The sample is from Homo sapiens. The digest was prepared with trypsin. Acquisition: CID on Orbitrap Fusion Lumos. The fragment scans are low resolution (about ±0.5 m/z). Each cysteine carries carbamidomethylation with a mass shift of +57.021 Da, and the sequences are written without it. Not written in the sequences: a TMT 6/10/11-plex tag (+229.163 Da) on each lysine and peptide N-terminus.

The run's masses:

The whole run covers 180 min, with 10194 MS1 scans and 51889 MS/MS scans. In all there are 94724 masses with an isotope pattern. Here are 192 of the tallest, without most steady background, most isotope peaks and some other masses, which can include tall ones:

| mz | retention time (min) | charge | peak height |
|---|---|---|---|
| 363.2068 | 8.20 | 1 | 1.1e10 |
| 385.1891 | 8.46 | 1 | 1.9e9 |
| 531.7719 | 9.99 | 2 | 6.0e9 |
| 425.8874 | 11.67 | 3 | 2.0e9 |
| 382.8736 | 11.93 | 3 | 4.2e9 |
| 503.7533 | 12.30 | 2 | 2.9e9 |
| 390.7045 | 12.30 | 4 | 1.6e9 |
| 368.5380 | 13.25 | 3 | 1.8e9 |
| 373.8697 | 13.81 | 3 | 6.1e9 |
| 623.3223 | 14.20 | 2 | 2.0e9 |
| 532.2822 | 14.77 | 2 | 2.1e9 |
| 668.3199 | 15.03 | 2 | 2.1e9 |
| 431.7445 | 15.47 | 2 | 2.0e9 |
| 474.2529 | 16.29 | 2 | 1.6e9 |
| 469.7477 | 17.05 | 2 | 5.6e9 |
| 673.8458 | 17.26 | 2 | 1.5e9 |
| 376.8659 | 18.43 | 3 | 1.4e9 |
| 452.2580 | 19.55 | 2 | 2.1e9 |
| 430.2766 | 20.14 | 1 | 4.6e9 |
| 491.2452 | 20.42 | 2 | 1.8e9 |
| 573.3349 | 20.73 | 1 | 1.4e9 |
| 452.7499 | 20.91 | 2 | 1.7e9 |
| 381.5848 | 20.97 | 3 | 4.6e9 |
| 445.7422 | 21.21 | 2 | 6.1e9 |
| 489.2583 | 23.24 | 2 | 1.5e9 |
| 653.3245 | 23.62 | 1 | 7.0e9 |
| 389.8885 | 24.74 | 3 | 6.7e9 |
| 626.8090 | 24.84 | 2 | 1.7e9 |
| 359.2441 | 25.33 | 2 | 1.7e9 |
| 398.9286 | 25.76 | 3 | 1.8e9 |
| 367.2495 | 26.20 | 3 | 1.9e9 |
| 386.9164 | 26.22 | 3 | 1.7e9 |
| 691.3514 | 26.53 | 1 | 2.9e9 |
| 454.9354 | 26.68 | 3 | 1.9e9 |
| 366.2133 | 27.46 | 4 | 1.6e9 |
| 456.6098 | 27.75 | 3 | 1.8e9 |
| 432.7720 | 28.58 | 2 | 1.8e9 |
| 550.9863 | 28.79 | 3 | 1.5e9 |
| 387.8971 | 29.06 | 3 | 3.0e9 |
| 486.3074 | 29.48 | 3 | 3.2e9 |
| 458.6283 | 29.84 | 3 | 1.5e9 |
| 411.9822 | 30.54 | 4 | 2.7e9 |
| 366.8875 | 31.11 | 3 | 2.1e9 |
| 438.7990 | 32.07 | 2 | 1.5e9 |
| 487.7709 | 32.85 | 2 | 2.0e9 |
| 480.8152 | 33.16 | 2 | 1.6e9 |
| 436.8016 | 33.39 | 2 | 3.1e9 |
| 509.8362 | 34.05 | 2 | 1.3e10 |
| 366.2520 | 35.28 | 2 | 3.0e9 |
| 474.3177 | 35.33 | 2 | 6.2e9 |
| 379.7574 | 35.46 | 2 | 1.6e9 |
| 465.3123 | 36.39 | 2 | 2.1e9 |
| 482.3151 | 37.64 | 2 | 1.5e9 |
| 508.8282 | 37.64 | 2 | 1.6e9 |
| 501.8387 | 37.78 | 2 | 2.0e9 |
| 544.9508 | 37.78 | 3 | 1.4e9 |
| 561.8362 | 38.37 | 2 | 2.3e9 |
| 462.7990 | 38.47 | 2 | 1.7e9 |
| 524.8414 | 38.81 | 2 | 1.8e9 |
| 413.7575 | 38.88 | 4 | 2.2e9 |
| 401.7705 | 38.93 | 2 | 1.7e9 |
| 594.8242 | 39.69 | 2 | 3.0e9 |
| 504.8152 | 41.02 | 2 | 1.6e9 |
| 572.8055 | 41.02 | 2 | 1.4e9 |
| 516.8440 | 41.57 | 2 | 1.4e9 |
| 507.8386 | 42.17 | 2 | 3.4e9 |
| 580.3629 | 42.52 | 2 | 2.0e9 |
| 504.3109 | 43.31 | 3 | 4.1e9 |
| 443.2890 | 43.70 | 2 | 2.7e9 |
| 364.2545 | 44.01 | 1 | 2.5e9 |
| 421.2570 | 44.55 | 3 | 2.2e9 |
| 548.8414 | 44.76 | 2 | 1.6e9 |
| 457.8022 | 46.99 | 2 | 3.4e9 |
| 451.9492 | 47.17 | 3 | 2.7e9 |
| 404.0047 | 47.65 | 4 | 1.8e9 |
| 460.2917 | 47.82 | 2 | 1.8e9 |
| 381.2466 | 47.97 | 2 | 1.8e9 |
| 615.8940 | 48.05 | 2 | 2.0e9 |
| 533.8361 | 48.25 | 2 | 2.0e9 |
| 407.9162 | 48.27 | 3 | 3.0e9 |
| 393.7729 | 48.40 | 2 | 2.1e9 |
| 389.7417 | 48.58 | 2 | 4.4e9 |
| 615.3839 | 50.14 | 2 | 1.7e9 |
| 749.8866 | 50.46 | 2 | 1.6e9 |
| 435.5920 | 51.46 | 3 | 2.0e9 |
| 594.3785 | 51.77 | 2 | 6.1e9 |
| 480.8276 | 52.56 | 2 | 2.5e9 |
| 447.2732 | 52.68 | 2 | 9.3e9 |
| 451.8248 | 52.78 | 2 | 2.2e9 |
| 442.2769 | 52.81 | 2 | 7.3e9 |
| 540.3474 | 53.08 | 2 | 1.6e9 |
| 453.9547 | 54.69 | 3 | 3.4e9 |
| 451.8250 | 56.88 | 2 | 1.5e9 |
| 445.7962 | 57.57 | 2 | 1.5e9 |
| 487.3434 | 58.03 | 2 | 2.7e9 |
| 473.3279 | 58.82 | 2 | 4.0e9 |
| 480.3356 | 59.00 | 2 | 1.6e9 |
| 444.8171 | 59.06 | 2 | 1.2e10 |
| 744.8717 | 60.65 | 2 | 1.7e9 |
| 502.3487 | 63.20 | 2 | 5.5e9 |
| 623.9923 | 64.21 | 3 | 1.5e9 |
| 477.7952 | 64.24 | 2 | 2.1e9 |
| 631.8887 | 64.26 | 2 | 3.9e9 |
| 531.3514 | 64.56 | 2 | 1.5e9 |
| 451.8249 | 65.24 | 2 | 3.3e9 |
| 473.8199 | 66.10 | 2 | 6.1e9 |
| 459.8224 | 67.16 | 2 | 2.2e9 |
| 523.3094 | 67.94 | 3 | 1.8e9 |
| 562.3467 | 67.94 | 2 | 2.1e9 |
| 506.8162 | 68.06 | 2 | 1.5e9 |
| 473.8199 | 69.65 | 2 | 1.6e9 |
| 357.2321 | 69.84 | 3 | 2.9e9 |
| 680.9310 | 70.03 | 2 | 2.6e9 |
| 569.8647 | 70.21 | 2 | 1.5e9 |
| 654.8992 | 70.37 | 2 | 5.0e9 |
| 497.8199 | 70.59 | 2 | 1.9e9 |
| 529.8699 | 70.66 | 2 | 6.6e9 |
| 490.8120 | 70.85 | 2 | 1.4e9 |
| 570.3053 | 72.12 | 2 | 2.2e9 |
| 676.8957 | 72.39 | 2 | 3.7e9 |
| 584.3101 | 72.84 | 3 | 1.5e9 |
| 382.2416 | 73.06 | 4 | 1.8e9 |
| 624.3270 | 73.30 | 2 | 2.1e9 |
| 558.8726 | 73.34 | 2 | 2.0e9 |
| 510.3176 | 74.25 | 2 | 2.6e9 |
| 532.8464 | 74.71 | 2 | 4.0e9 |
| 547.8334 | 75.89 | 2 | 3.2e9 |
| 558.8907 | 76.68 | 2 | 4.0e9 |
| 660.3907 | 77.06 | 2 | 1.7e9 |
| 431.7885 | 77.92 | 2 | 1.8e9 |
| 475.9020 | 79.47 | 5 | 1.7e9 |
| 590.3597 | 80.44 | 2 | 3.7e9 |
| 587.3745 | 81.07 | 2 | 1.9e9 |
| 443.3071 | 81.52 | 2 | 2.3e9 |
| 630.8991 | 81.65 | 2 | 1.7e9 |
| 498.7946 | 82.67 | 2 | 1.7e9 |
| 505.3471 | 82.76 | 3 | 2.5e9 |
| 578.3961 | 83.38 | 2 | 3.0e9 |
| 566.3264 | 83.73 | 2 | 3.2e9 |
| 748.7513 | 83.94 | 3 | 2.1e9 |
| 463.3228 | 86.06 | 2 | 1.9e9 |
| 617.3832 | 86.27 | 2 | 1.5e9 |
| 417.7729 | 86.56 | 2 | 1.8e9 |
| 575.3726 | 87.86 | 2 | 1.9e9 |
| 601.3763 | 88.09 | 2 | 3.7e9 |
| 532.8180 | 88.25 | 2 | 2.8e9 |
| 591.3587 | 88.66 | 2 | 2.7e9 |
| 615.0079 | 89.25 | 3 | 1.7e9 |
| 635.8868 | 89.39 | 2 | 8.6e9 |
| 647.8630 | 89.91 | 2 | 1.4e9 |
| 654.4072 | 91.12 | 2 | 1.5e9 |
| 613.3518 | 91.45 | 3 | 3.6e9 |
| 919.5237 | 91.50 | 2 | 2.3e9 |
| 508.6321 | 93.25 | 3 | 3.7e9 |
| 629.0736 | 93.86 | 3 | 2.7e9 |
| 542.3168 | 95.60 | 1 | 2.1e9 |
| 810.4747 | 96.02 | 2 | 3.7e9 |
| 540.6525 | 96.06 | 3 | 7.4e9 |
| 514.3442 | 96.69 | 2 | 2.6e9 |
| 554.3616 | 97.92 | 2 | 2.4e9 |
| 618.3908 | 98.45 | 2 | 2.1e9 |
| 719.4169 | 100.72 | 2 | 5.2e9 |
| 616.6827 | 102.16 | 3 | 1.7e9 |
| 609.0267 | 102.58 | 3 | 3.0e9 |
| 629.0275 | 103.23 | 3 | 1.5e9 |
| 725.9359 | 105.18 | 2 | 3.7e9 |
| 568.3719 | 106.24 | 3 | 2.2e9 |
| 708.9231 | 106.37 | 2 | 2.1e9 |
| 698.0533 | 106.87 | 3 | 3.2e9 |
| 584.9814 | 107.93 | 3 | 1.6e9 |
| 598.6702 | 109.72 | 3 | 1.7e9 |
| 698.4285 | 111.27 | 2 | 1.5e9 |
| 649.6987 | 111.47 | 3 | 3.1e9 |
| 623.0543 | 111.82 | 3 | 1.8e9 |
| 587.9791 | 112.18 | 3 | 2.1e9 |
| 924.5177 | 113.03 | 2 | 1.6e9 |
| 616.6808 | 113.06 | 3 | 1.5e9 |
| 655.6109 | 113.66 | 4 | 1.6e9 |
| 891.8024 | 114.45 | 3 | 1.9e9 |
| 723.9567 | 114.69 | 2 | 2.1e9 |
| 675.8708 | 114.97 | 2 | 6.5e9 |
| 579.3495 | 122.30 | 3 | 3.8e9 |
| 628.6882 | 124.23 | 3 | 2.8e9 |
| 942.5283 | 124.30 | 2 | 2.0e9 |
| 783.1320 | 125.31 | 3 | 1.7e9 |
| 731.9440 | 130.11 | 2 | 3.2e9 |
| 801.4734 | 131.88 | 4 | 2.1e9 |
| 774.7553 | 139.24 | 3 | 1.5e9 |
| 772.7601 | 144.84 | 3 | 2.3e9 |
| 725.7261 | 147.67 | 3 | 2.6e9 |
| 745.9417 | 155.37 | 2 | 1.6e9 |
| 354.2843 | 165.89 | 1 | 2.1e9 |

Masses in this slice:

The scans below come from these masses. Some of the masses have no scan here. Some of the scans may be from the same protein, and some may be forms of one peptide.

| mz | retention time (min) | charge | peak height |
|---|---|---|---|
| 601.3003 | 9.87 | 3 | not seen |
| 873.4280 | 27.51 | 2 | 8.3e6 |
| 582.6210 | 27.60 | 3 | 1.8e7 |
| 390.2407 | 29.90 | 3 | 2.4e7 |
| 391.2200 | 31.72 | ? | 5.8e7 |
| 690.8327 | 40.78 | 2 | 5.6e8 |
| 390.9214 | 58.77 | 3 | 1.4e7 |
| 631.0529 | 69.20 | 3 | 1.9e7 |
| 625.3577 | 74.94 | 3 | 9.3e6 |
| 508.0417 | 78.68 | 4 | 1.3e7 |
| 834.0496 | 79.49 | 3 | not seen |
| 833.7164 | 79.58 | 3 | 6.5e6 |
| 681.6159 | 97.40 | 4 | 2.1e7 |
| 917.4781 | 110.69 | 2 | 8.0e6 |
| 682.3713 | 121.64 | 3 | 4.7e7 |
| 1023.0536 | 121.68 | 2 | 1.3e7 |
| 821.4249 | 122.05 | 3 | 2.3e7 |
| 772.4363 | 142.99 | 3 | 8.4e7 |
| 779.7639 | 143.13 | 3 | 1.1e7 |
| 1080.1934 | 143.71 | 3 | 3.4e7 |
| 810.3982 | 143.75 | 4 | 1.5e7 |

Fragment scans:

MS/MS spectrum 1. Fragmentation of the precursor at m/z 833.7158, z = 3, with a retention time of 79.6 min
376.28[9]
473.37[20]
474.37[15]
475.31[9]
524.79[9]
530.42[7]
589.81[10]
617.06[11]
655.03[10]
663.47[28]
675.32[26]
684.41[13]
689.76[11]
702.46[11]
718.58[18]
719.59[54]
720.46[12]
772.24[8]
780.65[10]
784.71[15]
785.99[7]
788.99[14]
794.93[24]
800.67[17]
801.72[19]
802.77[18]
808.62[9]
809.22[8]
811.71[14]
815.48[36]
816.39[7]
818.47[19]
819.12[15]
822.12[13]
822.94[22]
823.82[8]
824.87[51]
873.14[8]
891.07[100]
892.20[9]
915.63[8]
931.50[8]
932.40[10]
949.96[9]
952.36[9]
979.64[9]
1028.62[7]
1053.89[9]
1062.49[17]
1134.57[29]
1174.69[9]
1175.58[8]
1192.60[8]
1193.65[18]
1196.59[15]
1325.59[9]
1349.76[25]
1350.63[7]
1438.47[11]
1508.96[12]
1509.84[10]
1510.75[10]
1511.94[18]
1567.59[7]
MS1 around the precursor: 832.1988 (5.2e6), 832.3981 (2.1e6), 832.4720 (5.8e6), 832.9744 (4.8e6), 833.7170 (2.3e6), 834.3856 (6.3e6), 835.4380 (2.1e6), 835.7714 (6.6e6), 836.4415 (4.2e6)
Suggested sequence: SEDCNETMEIENVDNNK (prob. 90%)
Ions assigned: 376.28 -> y1+, 473.37 -> y2-NH3+, 589.81 -> b8-H2O++, 663.47 -> b9++, 702.46 -> y4-NH3+, 719.59 -> y4+, 720.46 -> y4+ 13C, 784.71 -> b11++, 818.47 -> y5+, 891.07 -> b13++, 915.63 -> y6-NH3+, 932.40 -> y6+, 1062.49 -> b16++, 1174.69 -> y8+, 1175.58 -> y8+ 13C, 1196.59 -> b8+, 1325.59 -> b9+, 1567.59 -> b11+

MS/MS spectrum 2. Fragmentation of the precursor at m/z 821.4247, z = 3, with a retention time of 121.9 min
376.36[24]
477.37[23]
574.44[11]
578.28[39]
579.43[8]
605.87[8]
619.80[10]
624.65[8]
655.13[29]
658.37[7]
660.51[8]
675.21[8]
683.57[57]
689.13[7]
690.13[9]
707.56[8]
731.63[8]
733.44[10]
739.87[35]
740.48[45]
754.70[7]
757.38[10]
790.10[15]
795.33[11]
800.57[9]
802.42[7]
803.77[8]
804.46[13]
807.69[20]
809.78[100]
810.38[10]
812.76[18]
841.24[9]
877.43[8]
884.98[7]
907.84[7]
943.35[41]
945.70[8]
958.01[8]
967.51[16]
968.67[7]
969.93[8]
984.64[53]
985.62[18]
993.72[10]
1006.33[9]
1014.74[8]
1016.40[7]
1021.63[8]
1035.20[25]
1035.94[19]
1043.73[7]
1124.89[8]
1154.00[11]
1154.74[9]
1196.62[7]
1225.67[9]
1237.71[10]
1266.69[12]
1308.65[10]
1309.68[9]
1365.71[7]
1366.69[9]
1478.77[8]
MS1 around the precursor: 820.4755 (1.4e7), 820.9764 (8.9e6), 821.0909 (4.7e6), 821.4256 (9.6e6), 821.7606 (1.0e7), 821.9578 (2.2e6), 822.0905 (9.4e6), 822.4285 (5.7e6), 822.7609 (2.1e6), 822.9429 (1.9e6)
Suggested sequence: DFLQGSSCIAGIYNETTK (prob. 99%)
Ions assigned: 376.36 -> y1+, 477.37 -> y2+, 578.28 -> y3+, 579.43 -> y3+ 13C, 619.80 -> b9++, 655.13 -> b10++, 683.57 -> b11++, 707.56 -> y4+, 733.44 -> b4+, 739.87 -> b12++, 804.46 -> y5-NH3+, 877.43 -> b6+, 943.35 -> b15++, 967.51 -> y6-NH3+, 968.67 -> y6-NH3+ 13C, 984.64 -> y6+, 985.62 -> y6+ 13C, 993.72 -> b16++, 1035.20 -> b17-H2O++, 1154.74 -> y8+, 1225.67 -> y9+, 1237.71 -> b9+, 1308.65 -> b10+, 1309.68 -> b10+ 13C, 1365.71 -> b11+, 1478.77 -> b12+

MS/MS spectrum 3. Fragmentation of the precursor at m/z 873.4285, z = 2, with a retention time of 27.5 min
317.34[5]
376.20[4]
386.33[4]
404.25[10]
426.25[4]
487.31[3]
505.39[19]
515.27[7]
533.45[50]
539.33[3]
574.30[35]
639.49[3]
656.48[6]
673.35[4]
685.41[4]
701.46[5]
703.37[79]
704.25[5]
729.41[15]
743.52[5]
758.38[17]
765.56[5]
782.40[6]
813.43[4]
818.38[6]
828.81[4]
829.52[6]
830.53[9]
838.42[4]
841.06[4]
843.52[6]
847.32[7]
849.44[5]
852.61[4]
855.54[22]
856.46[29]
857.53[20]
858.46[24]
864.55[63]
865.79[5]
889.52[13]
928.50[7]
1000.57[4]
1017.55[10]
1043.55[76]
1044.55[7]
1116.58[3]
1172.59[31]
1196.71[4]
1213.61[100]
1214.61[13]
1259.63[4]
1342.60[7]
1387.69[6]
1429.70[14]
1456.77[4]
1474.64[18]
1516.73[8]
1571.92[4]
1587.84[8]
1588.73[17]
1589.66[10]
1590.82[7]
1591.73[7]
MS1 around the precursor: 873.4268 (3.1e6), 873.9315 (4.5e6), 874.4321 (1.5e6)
Suggested sequence: SSEPVQADESQSPR (prob. 99%)
Ions assigned: 317.34 -> b1+, 376.20 -> a2+, 386.33 -> b2-H2O+, 404.25 -> b2+, 487.31 -> y4+, 505.39 -> a3+, 515.27 -> b3-H2O+, 533.45 -> b3+, 574.30 -> y5+, 685.41 -> y6-H2O+, 701.46 -> a5+, 703.37 -> y6+, 704.25 -> y6+ 13C, 729.41 -> b5+, 818.38 -> y7+, 829.52 -> a6+, 857.53 -> b6+, 864.55 -> p-H2O++, 889.52 -> y8+, 928.50 -> b7+, 1017.55 -> y9+, 1043.55 -> b8+, 1044.55 -> b8+ 13C, 1116.58 -> y10+, 1172.59 -> b9+, 1213.61 -> y11+, 1214.61 -> y11+ 13C, 1259.63 -> b10+, 1342.60 -> y12+, 1387.69 -> b11+, 1429.70 -> y13+, 1456.77 -> b12-H2O+, 1474.64 -> b12+, 1571.92 -> b13+

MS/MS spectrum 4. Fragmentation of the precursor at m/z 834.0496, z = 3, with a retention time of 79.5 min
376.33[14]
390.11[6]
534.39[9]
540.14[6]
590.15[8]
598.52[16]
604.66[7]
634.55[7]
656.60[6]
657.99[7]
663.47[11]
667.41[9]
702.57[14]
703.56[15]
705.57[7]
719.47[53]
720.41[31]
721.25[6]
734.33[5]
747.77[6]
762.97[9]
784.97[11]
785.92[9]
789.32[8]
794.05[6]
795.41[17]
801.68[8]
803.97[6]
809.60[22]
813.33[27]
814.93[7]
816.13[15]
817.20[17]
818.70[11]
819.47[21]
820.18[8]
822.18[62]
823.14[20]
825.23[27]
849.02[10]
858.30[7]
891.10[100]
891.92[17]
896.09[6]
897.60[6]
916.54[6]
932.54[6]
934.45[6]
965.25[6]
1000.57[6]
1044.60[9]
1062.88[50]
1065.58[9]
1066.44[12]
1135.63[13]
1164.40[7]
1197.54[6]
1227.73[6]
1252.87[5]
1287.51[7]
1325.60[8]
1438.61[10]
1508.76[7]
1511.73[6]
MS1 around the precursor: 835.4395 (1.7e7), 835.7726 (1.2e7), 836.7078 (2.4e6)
Suggested sequence: SEDCNETMEIENVDNNK with an M+1 precursor (prob. 70%) / SEDCN[Deamidated]ETMEIENVDNNK (prob. 30%)
Ions assigned, taking the likeliest candidate: 376.33 -> y1+, 663.47 -> b9++, 719.47 -> y4+, 720.41 -> y4+ 13C, 818.70 -> y5+, 891.10 -> b13++, 932.54 -> y6+, 1044.60 -> y7-NH3+, 1062.88 -> b16++, 1065.58 -> b7+, 1325.60 -> b9+, 1438.61 -> b10+

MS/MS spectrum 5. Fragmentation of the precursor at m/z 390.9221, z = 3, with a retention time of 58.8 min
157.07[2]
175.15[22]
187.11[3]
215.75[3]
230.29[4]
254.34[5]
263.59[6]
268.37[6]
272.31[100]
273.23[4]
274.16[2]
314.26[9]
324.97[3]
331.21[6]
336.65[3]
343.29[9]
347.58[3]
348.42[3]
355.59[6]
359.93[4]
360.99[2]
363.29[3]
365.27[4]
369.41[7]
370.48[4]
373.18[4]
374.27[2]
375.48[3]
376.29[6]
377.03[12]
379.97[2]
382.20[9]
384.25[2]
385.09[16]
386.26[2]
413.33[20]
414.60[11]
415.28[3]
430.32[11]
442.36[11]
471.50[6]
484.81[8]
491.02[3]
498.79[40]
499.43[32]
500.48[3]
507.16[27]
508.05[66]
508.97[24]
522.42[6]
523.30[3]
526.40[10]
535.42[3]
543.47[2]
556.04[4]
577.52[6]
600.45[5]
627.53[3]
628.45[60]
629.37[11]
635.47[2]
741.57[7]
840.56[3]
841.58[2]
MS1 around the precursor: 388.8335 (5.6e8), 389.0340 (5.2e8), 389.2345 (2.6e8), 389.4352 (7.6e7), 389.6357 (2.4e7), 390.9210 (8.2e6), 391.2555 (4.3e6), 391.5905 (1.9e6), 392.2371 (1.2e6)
Suggested sequence: LVGEIVRR (prob. 99%)
Ions assigned: 175.15 -> y1+, 272.31 -> y4++, 314.26 -> y2-NH3+, 331.21 -> y2+, 343.29 -> b1+, 365.27 -> y6++, 385.09 -> p-H2O+++, 413.33 -> y3-NH3+, 414.60 -> y7++, 430.32 -> y3+, 442.36 -> b2+, 498.79 -> b7++, 526.40 -> y4-NH3+, 543.47 -> y4+, 628.45 -> b4+, 629.37 -> b4+ 13C, 741.57 -> b5+, 840.56 -> b6+

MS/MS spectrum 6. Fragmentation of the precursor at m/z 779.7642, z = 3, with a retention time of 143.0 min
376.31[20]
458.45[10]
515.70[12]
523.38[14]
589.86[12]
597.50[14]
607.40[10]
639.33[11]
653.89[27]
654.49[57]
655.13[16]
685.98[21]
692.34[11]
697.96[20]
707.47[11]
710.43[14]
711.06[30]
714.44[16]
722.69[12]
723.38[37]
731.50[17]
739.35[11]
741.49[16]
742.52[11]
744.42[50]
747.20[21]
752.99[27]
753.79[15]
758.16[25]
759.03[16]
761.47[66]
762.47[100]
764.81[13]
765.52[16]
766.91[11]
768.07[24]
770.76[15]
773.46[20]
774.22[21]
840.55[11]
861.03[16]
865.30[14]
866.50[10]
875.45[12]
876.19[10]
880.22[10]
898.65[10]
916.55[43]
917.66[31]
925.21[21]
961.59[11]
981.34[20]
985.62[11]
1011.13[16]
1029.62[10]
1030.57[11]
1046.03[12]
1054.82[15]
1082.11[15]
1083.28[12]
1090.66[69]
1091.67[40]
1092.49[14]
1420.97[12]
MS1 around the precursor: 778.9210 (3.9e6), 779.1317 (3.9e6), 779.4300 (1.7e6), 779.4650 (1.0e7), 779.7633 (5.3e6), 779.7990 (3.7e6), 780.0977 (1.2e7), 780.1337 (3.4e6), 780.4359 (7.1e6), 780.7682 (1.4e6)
Suggested sequence: unassigned

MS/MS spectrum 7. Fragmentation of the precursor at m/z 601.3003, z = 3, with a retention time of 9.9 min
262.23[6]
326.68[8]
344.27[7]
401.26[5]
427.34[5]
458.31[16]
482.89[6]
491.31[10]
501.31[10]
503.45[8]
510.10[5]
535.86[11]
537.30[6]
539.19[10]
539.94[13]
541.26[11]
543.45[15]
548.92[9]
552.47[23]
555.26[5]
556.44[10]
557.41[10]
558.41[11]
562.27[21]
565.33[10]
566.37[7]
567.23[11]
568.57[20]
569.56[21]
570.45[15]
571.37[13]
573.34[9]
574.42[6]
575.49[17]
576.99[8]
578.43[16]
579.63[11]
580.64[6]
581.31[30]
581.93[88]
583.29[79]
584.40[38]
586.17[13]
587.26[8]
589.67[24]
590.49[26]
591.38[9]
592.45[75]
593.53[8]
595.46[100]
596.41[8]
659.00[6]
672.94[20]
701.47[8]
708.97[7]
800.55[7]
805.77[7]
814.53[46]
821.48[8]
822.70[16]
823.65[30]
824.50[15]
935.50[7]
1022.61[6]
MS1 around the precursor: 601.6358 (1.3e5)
Suggested sequence: RHEQSGGPEHGPER (prob. 99%)
Ions assigned: 262.23 -> b2++, 326.68 -> b3++, 401.26 -> y3+, 427.34 -> y12+++, 458.31 -> y4+, 491.31 -> b7++, 539.94 -> b8++, 543.45 -> b13+++, 672.94 -> b10++, 701.47 -> b11++, 708.97 -> y13++, 814.53 -> b13++, 821.48 -> y7+, 935.50 -> y9+, 1022.61 -> y10+

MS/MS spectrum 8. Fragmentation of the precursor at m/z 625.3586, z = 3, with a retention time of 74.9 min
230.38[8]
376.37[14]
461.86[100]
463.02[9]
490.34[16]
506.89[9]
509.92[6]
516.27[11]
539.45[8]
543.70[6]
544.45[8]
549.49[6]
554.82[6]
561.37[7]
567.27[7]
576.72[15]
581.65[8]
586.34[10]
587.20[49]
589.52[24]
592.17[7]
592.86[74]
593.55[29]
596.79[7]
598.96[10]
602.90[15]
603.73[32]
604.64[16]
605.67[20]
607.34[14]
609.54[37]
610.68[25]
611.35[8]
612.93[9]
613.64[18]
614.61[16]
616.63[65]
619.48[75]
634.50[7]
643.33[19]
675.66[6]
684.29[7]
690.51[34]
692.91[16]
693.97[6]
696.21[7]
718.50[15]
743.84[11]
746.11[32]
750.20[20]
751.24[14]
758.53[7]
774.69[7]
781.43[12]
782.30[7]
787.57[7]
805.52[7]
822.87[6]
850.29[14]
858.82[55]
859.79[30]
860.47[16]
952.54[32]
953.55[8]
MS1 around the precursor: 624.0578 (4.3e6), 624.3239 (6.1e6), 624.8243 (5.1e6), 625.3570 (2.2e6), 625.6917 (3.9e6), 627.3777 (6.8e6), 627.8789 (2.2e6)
Suggested sequence: KGYDFDTVNK (prob. 99%)
Ions assigned: 376.37 -> y1+, 461.86 -> b4++, 490.34 -> y2+, 587.20 -> b1+, 589.52 -> y3+, 592.86 -> b6++, 616.63 -> a2+, 619.48 -> p-H2O+++, 634.50 -> b7-H2O++, 643.33 -> b7++, 690.51 -> y4+, 692.91 -> b8++, 750.20 -> b9++, 805.52 -> y5+, 952.54 -> y6+, 953.55 -> y6+ 13C

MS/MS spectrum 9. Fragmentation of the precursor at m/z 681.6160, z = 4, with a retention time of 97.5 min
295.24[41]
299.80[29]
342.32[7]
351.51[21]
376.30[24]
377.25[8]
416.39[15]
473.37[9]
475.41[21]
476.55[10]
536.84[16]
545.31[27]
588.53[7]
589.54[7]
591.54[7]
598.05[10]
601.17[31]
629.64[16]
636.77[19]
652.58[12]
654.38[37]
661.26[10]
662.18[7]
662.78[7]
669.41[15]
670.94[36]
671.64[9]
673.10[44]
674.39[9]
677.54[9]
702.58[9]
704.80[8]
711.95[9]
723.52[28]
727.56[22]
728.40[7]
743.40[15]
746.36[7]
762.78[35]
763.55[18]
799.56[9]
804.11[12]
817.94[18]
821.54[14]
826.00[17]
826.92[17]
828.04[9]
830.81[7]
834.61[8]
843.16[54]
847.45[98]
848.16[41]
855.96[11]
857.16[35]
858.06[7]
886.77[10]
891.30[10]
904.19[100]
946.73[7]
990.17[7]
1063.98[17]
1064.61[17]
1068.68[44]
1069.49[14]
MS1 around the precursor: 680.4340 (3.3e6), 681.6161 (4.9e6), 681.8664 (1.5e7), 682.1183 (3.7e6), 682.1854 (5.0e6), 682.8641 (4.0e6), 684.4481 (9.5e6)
Suggested sequence: RPDFAQQQAMQQLTFDGKR (prob. 95%)
Ions assigned: 295.24 -> y3++, 299.80 -> b3++, 536.84 -> b7++, 589.54 -> y3+, 601.17 -> b8++, 636.77 -> b9++ or y14+++, 661.26 -> y9++, 762.78 -> y11++, 826.92 -> y12++, 834.61 -> y5-NH3+, 886.77 -> b13++, 990.17 -> y15++, 1063.98 -> y16++

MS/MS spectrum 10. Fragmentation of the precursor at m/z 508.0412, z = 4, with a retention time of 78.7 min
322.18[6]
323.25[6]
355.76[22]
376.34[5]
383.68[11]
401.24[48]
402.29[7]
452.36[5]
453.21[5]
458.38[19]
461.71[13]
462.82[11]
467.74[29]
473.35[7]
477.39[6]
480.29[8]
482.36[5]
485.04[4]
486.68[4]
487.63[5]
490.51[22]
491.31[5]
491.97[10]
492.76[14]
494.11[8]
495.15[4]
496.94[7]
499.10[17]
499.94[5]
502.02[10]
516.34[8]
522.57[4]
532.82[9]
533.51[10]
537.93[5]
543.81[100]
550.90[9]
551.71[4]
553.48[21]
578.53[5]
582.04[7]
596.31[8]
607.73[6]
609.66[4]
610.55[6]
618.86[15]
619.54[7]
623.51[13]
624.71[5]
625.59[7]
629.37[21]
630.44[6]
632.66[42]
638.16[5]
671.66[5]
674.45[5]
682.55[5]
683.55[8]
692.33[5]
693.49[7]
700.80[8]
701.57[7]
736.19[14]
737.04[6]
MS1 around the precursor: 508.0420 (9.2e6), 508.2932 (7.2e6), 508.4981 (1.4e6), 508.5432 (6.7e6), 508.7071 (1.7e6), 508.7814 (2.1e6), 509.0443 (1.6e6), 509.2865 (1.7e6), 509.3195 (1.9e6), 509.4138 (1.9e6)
Suggested sequence: KILYEGTHLDPER (prob. 90%)
Ions assigned: 383.68 -> y6++, 401.24 -> y3+, 402.29 -> y3+ 13C, 516.34 -> y4+, 543.81 -> b10+++, 553.48 -> b5++, 623.51 -> b7-H2O++, 629.37 -> y5+, 630.44 -> y5+ 13C, 632.66 -> b7++, 683.55 -> b2-NH3+

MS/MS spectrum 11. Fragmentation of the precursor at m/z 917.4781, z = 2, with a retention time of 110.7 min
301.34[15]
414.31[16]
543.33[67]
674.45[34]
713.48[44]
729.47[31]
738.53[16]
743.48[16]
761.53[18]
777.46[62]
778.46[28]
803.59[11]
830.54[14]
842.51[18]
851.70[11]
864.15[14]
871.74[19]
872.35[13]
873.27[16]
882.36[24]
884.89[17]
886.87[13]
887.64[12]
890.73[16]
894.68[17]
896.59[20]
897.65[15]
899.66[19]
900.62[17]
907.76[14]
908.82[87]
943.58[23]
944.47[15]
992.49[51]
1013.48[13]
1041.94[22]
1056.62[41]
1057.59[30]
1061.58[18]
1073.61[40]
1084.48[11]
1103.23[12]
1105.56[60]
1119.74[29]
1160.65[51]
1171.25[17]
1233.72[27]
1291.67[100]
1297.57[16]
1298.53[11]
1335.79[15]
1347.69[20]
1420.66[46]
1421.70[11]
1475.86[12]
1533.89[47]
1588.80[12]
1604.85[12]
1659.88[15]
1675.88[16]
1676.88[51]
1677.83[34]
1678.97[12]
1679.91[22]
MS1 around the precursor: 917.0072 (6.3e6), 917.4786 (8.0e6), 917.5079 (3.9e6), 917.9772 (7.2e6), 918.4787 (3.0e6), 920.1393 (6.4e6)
Suggested sequence: ALEMSCAIQNQLAR (prob. 99%)
Ions assigned: 301.34 -> b1+, 414.31 -> b2+, 543.33 -> b3+, 674.45 -> b4+, 729.47 -> y6+, 743.48 -> b5-H2O+, 761.53 -> b5+, 842.51 -> y7+, 896.59 -> y8-NH3+, 897.65 -> y8-NH3+ 13C, 908.82 -> p-H2O++, 992.49 -> b7+, 1056.62 -> y9-NH3+, 1057.59 -> y9-NH3+ 13C, 1073.61 -> y9+, 1105.56 -> b8+, 1160.65 -> y10+, 1233.72 -> b9+, 1291.67 -> y11+, 1347.69 -> b10+, 1420.66 -> y12+, 1421.70 -> y12+ 13C, 1475.86 -> b11+, 1533.89 -> y13+, 1588.80 -> b12+, 1659.88 -> b13+

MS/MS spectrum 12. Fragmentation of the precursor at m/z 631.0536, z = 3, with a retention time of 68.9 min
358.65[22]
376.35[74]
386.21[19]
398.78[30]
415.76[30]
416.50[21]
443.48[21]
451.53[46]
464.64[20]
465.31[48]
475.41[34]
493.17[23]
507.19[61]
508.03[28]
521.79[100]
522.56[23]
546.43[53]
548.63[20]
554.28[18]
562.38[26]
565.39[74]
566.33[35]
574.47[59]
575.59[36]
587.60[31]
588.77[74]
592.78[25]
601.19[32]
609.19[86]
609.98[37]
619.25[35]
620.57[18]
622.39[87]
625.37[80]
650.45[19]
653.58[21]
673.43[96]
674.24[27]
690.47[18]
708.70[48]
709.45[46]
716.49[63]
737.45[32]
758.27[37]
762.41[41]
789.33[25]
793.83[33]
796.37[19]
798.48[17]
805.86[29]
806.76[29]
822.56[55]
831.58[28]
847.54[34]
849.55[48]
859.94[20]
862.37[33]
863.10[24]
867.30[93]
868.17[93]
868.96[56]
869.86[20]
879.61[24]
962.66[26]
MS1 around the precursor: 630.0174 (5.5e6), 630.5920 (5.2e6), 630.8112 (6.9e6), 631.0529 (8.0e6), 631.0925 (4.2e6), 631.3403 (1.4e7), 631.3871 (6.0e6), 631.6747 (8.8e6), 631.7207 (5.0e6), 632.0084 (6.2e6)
Suggested sequence: KENVLSSEAVK (prob. 99%)
Ions assigned: 376.35 -> y1+, 415.76 -> b3++, 465.31 -> b4++, 475.41 -> y2+, 521.79 -> b5++, 546.43 -> y3+, 565.39 -> b6++, 609.19 -> b7++, 625.37 -> p-H2O+++, 673.43 -> b8++, 716.49 -> b2+, 762.41 -> y5+, 849.55 -> y6+, 962.66 -> y7+

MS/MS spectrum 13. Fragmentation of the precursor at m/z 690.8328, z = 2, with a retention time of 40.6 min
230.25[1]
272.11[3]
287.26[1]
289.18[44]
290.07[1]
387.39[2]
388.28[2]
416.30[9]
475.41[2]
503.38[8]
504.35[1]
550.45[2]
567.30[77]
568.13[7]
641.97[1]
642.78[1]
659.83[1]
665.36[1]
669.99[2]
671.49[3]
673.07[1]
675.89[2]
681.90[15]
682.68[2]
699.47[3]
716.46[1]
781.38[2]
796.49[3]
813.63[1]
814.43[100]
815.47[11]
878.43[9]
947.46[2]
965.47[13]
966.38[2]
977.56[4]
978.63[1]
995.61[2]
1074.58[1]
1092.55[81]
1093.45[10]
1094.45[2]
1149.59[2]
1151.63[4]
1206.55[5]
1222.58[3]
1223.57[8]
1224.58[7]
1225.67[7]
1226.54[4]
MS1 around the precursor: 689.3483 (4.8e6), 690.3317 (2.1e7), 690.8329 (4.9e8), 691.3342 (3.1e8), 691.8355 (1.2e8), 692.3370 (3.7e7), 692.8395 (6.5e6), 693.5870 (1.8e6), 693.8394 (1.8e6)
Suggested sequence: GESPVDYDGGR (prob. 99%)
Ions assigned: 272.11 -> y3-NH3+, 287.26 -> b1+, 289.18 -> y3+, 388.28 -> a2+, 416.30 -> b2+, 475.41 -> a3+, 503.38 -> b3+, 504.35 -> b3+ 13C, 567.30 -> y5+, 568.13 -> y5+ 13C, 671.49 -> a5+, 681.90 -> p-H2O++, 699.47 -> b5+, 796.49 -> b6-H2O+, 814.43 -> b6+, 815.47 -> b6+ 13C, 878.43 -> y8+, 947.46 -> y9-H2O+, 965.47 -> y9+, 966.38 -> y9+ 13C, 977.56 -> b7+, 978.63 -> b7+ 13C, 1074.58 -> b8-H2O+, 1092.55 -> b8+, 1093.45 -> b8+ 13C, 1149.59 -> b9+, 1206.55 -> b10+

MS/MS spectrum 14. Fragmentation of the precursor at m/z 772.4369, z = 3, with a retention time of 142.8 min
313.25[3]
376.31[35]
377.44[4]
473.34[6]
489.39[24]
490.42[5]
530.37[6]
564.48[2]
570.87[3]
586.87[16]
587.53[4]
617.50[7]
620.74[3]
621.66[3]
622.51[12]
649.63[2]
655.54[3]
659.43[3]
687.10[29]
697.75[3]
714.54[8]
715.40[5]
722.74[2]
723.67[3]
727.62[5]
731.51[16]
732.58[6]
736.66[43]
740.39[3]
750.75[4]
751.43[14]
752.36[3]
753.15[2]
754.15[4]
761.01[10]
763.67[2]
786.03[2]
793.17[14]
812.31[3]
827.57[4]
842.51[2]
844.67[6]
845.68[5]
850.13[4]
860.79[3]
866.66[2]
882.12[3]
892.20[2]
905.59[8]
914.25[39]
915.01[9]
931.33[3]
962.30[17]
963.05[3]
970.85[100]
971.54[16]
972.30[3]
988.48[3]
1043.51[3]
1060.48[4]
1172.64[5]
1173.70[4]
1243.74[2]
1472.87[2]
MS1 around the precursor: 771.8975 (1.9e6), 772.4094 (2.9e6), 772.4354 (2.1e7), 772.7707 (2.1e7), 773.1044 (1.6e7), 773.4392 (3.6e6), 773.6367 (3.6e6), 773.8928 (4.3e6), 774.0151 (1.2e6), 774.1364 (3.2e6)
Suggested sequence: SVQNDSQAIAEVLNQLK (prob. 99%)
Ions assigned: 376.31 -> y1+, 377.44 -> y1+ 13C, 489.39 -> y2+, 490.42 -> y2+ 13C, 530.37 -> b8++, 586.87 -> b9++, 617.50 -> y3+, 622.51 -> b10++, 687.10 -> b11++, 714.54 -> y4-NH3+, 715.40 -> y4-NH3+ 13C, 731.51 -> y4+, 732.58 -> y4+ 13C, 736.66 -> b12++, 793.17 -> b13++, 827.57 -> y5-NH3+, 842.51 -> b6-H2O+, 844.67 -> y5+, 850.13 -> b14++, 914.25 -> b15++, 970.85 -> b16++, 971.54 -> b7-NH3+, 988.48 -> b7+, 1172.64 -> b9+, 1173.70 -> b9+ 13C, 1243.74 -> b10+

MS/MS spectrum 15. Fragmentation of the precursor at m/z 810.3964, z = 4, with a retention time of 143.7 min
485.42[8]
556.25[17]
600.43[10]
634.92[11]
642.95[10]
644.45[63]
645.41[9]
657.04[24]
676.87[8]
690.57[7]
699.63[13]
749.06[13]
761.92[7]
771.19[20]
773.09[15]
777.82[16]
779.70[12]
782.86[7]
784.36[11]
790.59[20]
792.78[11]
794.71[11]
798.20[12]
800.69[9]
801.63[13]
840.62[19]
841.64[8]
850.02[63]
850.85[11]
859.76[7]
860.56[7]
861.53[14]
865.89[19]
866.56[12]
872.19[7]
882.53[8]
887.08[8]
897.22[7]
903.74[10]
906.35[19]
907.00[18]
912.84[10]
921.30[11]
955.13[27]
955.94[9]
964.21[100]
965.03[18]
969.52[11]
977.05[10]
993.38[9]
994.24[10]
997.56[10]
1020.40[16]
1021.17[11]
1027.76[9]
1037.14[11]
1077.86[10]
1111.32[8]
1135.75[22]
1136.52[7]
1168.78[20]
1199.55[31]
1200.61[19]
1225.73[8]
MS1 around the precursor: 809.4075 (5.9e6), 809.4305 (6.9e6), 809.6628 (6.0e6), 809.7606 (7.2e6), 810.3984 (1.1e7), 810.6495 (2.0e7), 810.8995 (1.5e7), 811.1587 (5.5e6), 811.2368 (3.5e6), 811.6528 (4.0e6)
Suggested sequence: DGELPVEDDIDLSDVELDDLGKDEL and a sodium ion in place of a proton (+21.982 Da), position not fixed by the fragments (prob. 90%)
Ions assigned: 485.42 -> b7++, 644.45 -> b4+, 645.41 -> b4+ 13C, 699.63 -> y10++, 761.92 -> b12-H2O++, 771.19 -> b12++, 790.59 -> y5+, 840.62 -> b6+, 841.64 -> b6+ 13C, 850.02 -> y13++, 872.19 -> b14++, 903.74 -> y6+, 964.21 -> y15++, 969.52 -> b7+, 1111.32 -> b18++, 1135.75 -> y18++, 1168.78 -> b19++, 1199.55 -> b9+, 1200.61 -> b9+ 13C

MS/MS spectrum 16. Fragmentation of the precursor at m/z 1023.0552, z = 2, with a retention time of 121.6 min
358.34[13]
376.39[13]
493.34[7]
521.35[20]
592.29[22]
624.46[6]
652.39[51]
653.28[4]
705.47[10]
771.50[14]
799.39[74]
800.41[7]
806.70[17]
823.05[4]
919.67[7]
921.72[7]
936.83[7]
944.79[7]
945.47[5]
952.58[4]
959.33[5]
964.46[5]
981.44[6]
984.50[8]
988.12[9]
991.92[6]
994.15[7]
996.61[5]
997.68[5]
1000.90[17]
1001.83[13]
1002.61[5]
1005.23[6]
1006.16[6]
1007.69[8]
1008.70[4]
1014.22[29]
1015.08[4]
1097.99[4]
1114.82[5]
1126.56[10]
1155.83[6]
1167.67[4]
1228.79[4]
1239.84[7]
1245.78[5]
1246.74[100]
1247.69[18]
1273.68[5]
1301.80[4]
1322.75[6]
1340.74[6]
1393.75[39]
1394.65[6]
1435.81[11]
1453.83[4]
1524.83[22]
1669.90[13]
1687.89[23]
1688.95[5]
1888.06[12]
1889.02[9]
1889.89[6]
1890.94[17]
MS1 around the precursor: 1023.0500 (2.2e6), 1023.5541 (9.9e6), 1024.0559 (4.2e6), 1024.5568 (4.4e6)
Suggested sequence: QYMFPETLTISEK (prob. 99%)
Ions assigned: 358.34 -> b1+ or y1-H2O+, 376.39 -> y1+, 493.34 -> a2+, 521.35 -> b2+, 592.29 -> y3+, 624.46 -> a3+, 652.39 -> b3+, 653.28 -> b3+ 13C, 705.47 -> y4+, 771.50 -> a4+, 799.39 -> b4+, 800.41 -> b4+ 13C, 806.70 -> y5+, 919.67 -> y6+, 1014.22 -> p-H2O++, 1126.56 -> b7+, 1228.79 -> y9-H2O+, 1239.84 -> b8+, 1246.74 -> y9+, 1247.69 -> y9+ 13C, 1322.75 -> b9-H2O+, 1340.74 -> b9+, 1393.75 -> y10+, 1394.65 -> y10+ 13C, 1435.81 -> b10-H2O+, 1453.83 -> b10+, 1524.83 -> y11+, 1669.90 -> b12+, 1687.89 -> y12+, 1688.95 -> y12+ 13C

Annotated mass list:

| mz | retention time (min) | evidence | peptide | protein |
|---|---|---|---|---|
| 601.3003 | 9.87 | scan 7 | RHEQSGGPEHGPER | WDR33 |
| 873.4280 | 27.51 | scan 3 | SSEPVQADESQSPR | TJP3 |
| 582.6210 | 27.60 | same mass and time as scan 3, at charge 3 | SSEPVQADESQSPR | TJP3 |
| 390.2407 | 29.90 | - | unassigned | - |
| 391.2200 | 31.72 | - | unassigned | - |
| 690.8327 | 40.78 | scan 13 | GESPVDYDGGR | PDIA6 |
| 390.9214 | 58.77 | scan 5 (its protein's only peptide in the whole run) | LVGEIVRR | NME3 (rests on one peptide) |
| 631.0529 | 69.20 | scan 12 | KENVLSSEAVK | CRYBG3 |
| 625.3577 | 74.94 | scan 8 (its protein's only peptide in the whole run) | KGYDFDTVNK | MLXIP (rests on one peptide) |
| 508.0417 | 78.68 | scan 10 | KILYEGTHLDPER | COX20 |
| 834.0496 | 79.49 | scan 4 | SEDCNETMEIENVDNNK with an M+1 precursor (uncertain) | CRYBG3 |
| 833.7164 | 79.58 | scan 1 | SEDCNETMEIENVDNNK | CRYBG3 |
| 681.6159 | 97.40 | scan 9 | RPDFAQQQAMQQLTFDGKR | WDR33 |
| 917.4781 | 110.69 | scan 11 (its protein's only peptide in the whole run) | ALEMSCAIQNQLAR | BARGIN (or a close relative) (rests on one peptide) |
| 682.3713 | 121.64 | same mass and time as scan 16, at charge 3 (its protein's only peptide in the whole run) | QYMFPETLTISEK | MGAT2 (rests on one peptide) |
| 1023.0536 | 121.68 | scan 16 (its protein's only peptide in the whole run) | QYMFPETLTISEK | MGAT2 (rests on one peptide) |
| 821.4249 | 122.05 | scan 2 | DFLQGSSCIAGIYNETTK | DSP |
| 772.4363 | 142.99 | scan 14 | SVQNDSQAIAEVLNQLK | DSP |
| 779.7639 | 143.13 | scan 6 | unassigned | - |
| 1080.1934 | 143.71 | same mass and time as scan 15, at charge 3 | DGELPVEDDIDLSDVELDDLGKDEL, carrying a sodium ion in place of a proton (+21.982 Da) at an undetermined site | PDIA6 |
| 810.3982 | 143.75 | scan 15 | DGELPVEDDIDLSDVELDDLGKDEL + a sodium ion in place of a proton (+21.982 Da) (site open) | PDIA6 |

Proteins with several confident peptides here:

- Scans 1, 4 and 12: 2 peptides of Very large A-kinase anchor protein (CRYBG3, Q68DQ2). These scans cover residues 62-72 and 1447-1463 of its 2970 residues.
- Scans 2 and 14: 2 peptides of Desmoplakin (DSP, P15924). These scans cover residues 711-727 and 2252-2269 of its 2871 residues.
- Scans 7 and 9: 2 peptides of pre-mRNA 3' end processing protein WDR33 (WDR33, Q9C0J8). These scans cover residues 29-47 and 974-987 of its 1336 residues.
- Scans 13 and 15: 2 peptides of Protein disulfide-isomerase A6 (PDIA6, Q15084). These scans cover residues 246-256 and 416-440 of its 440 residues.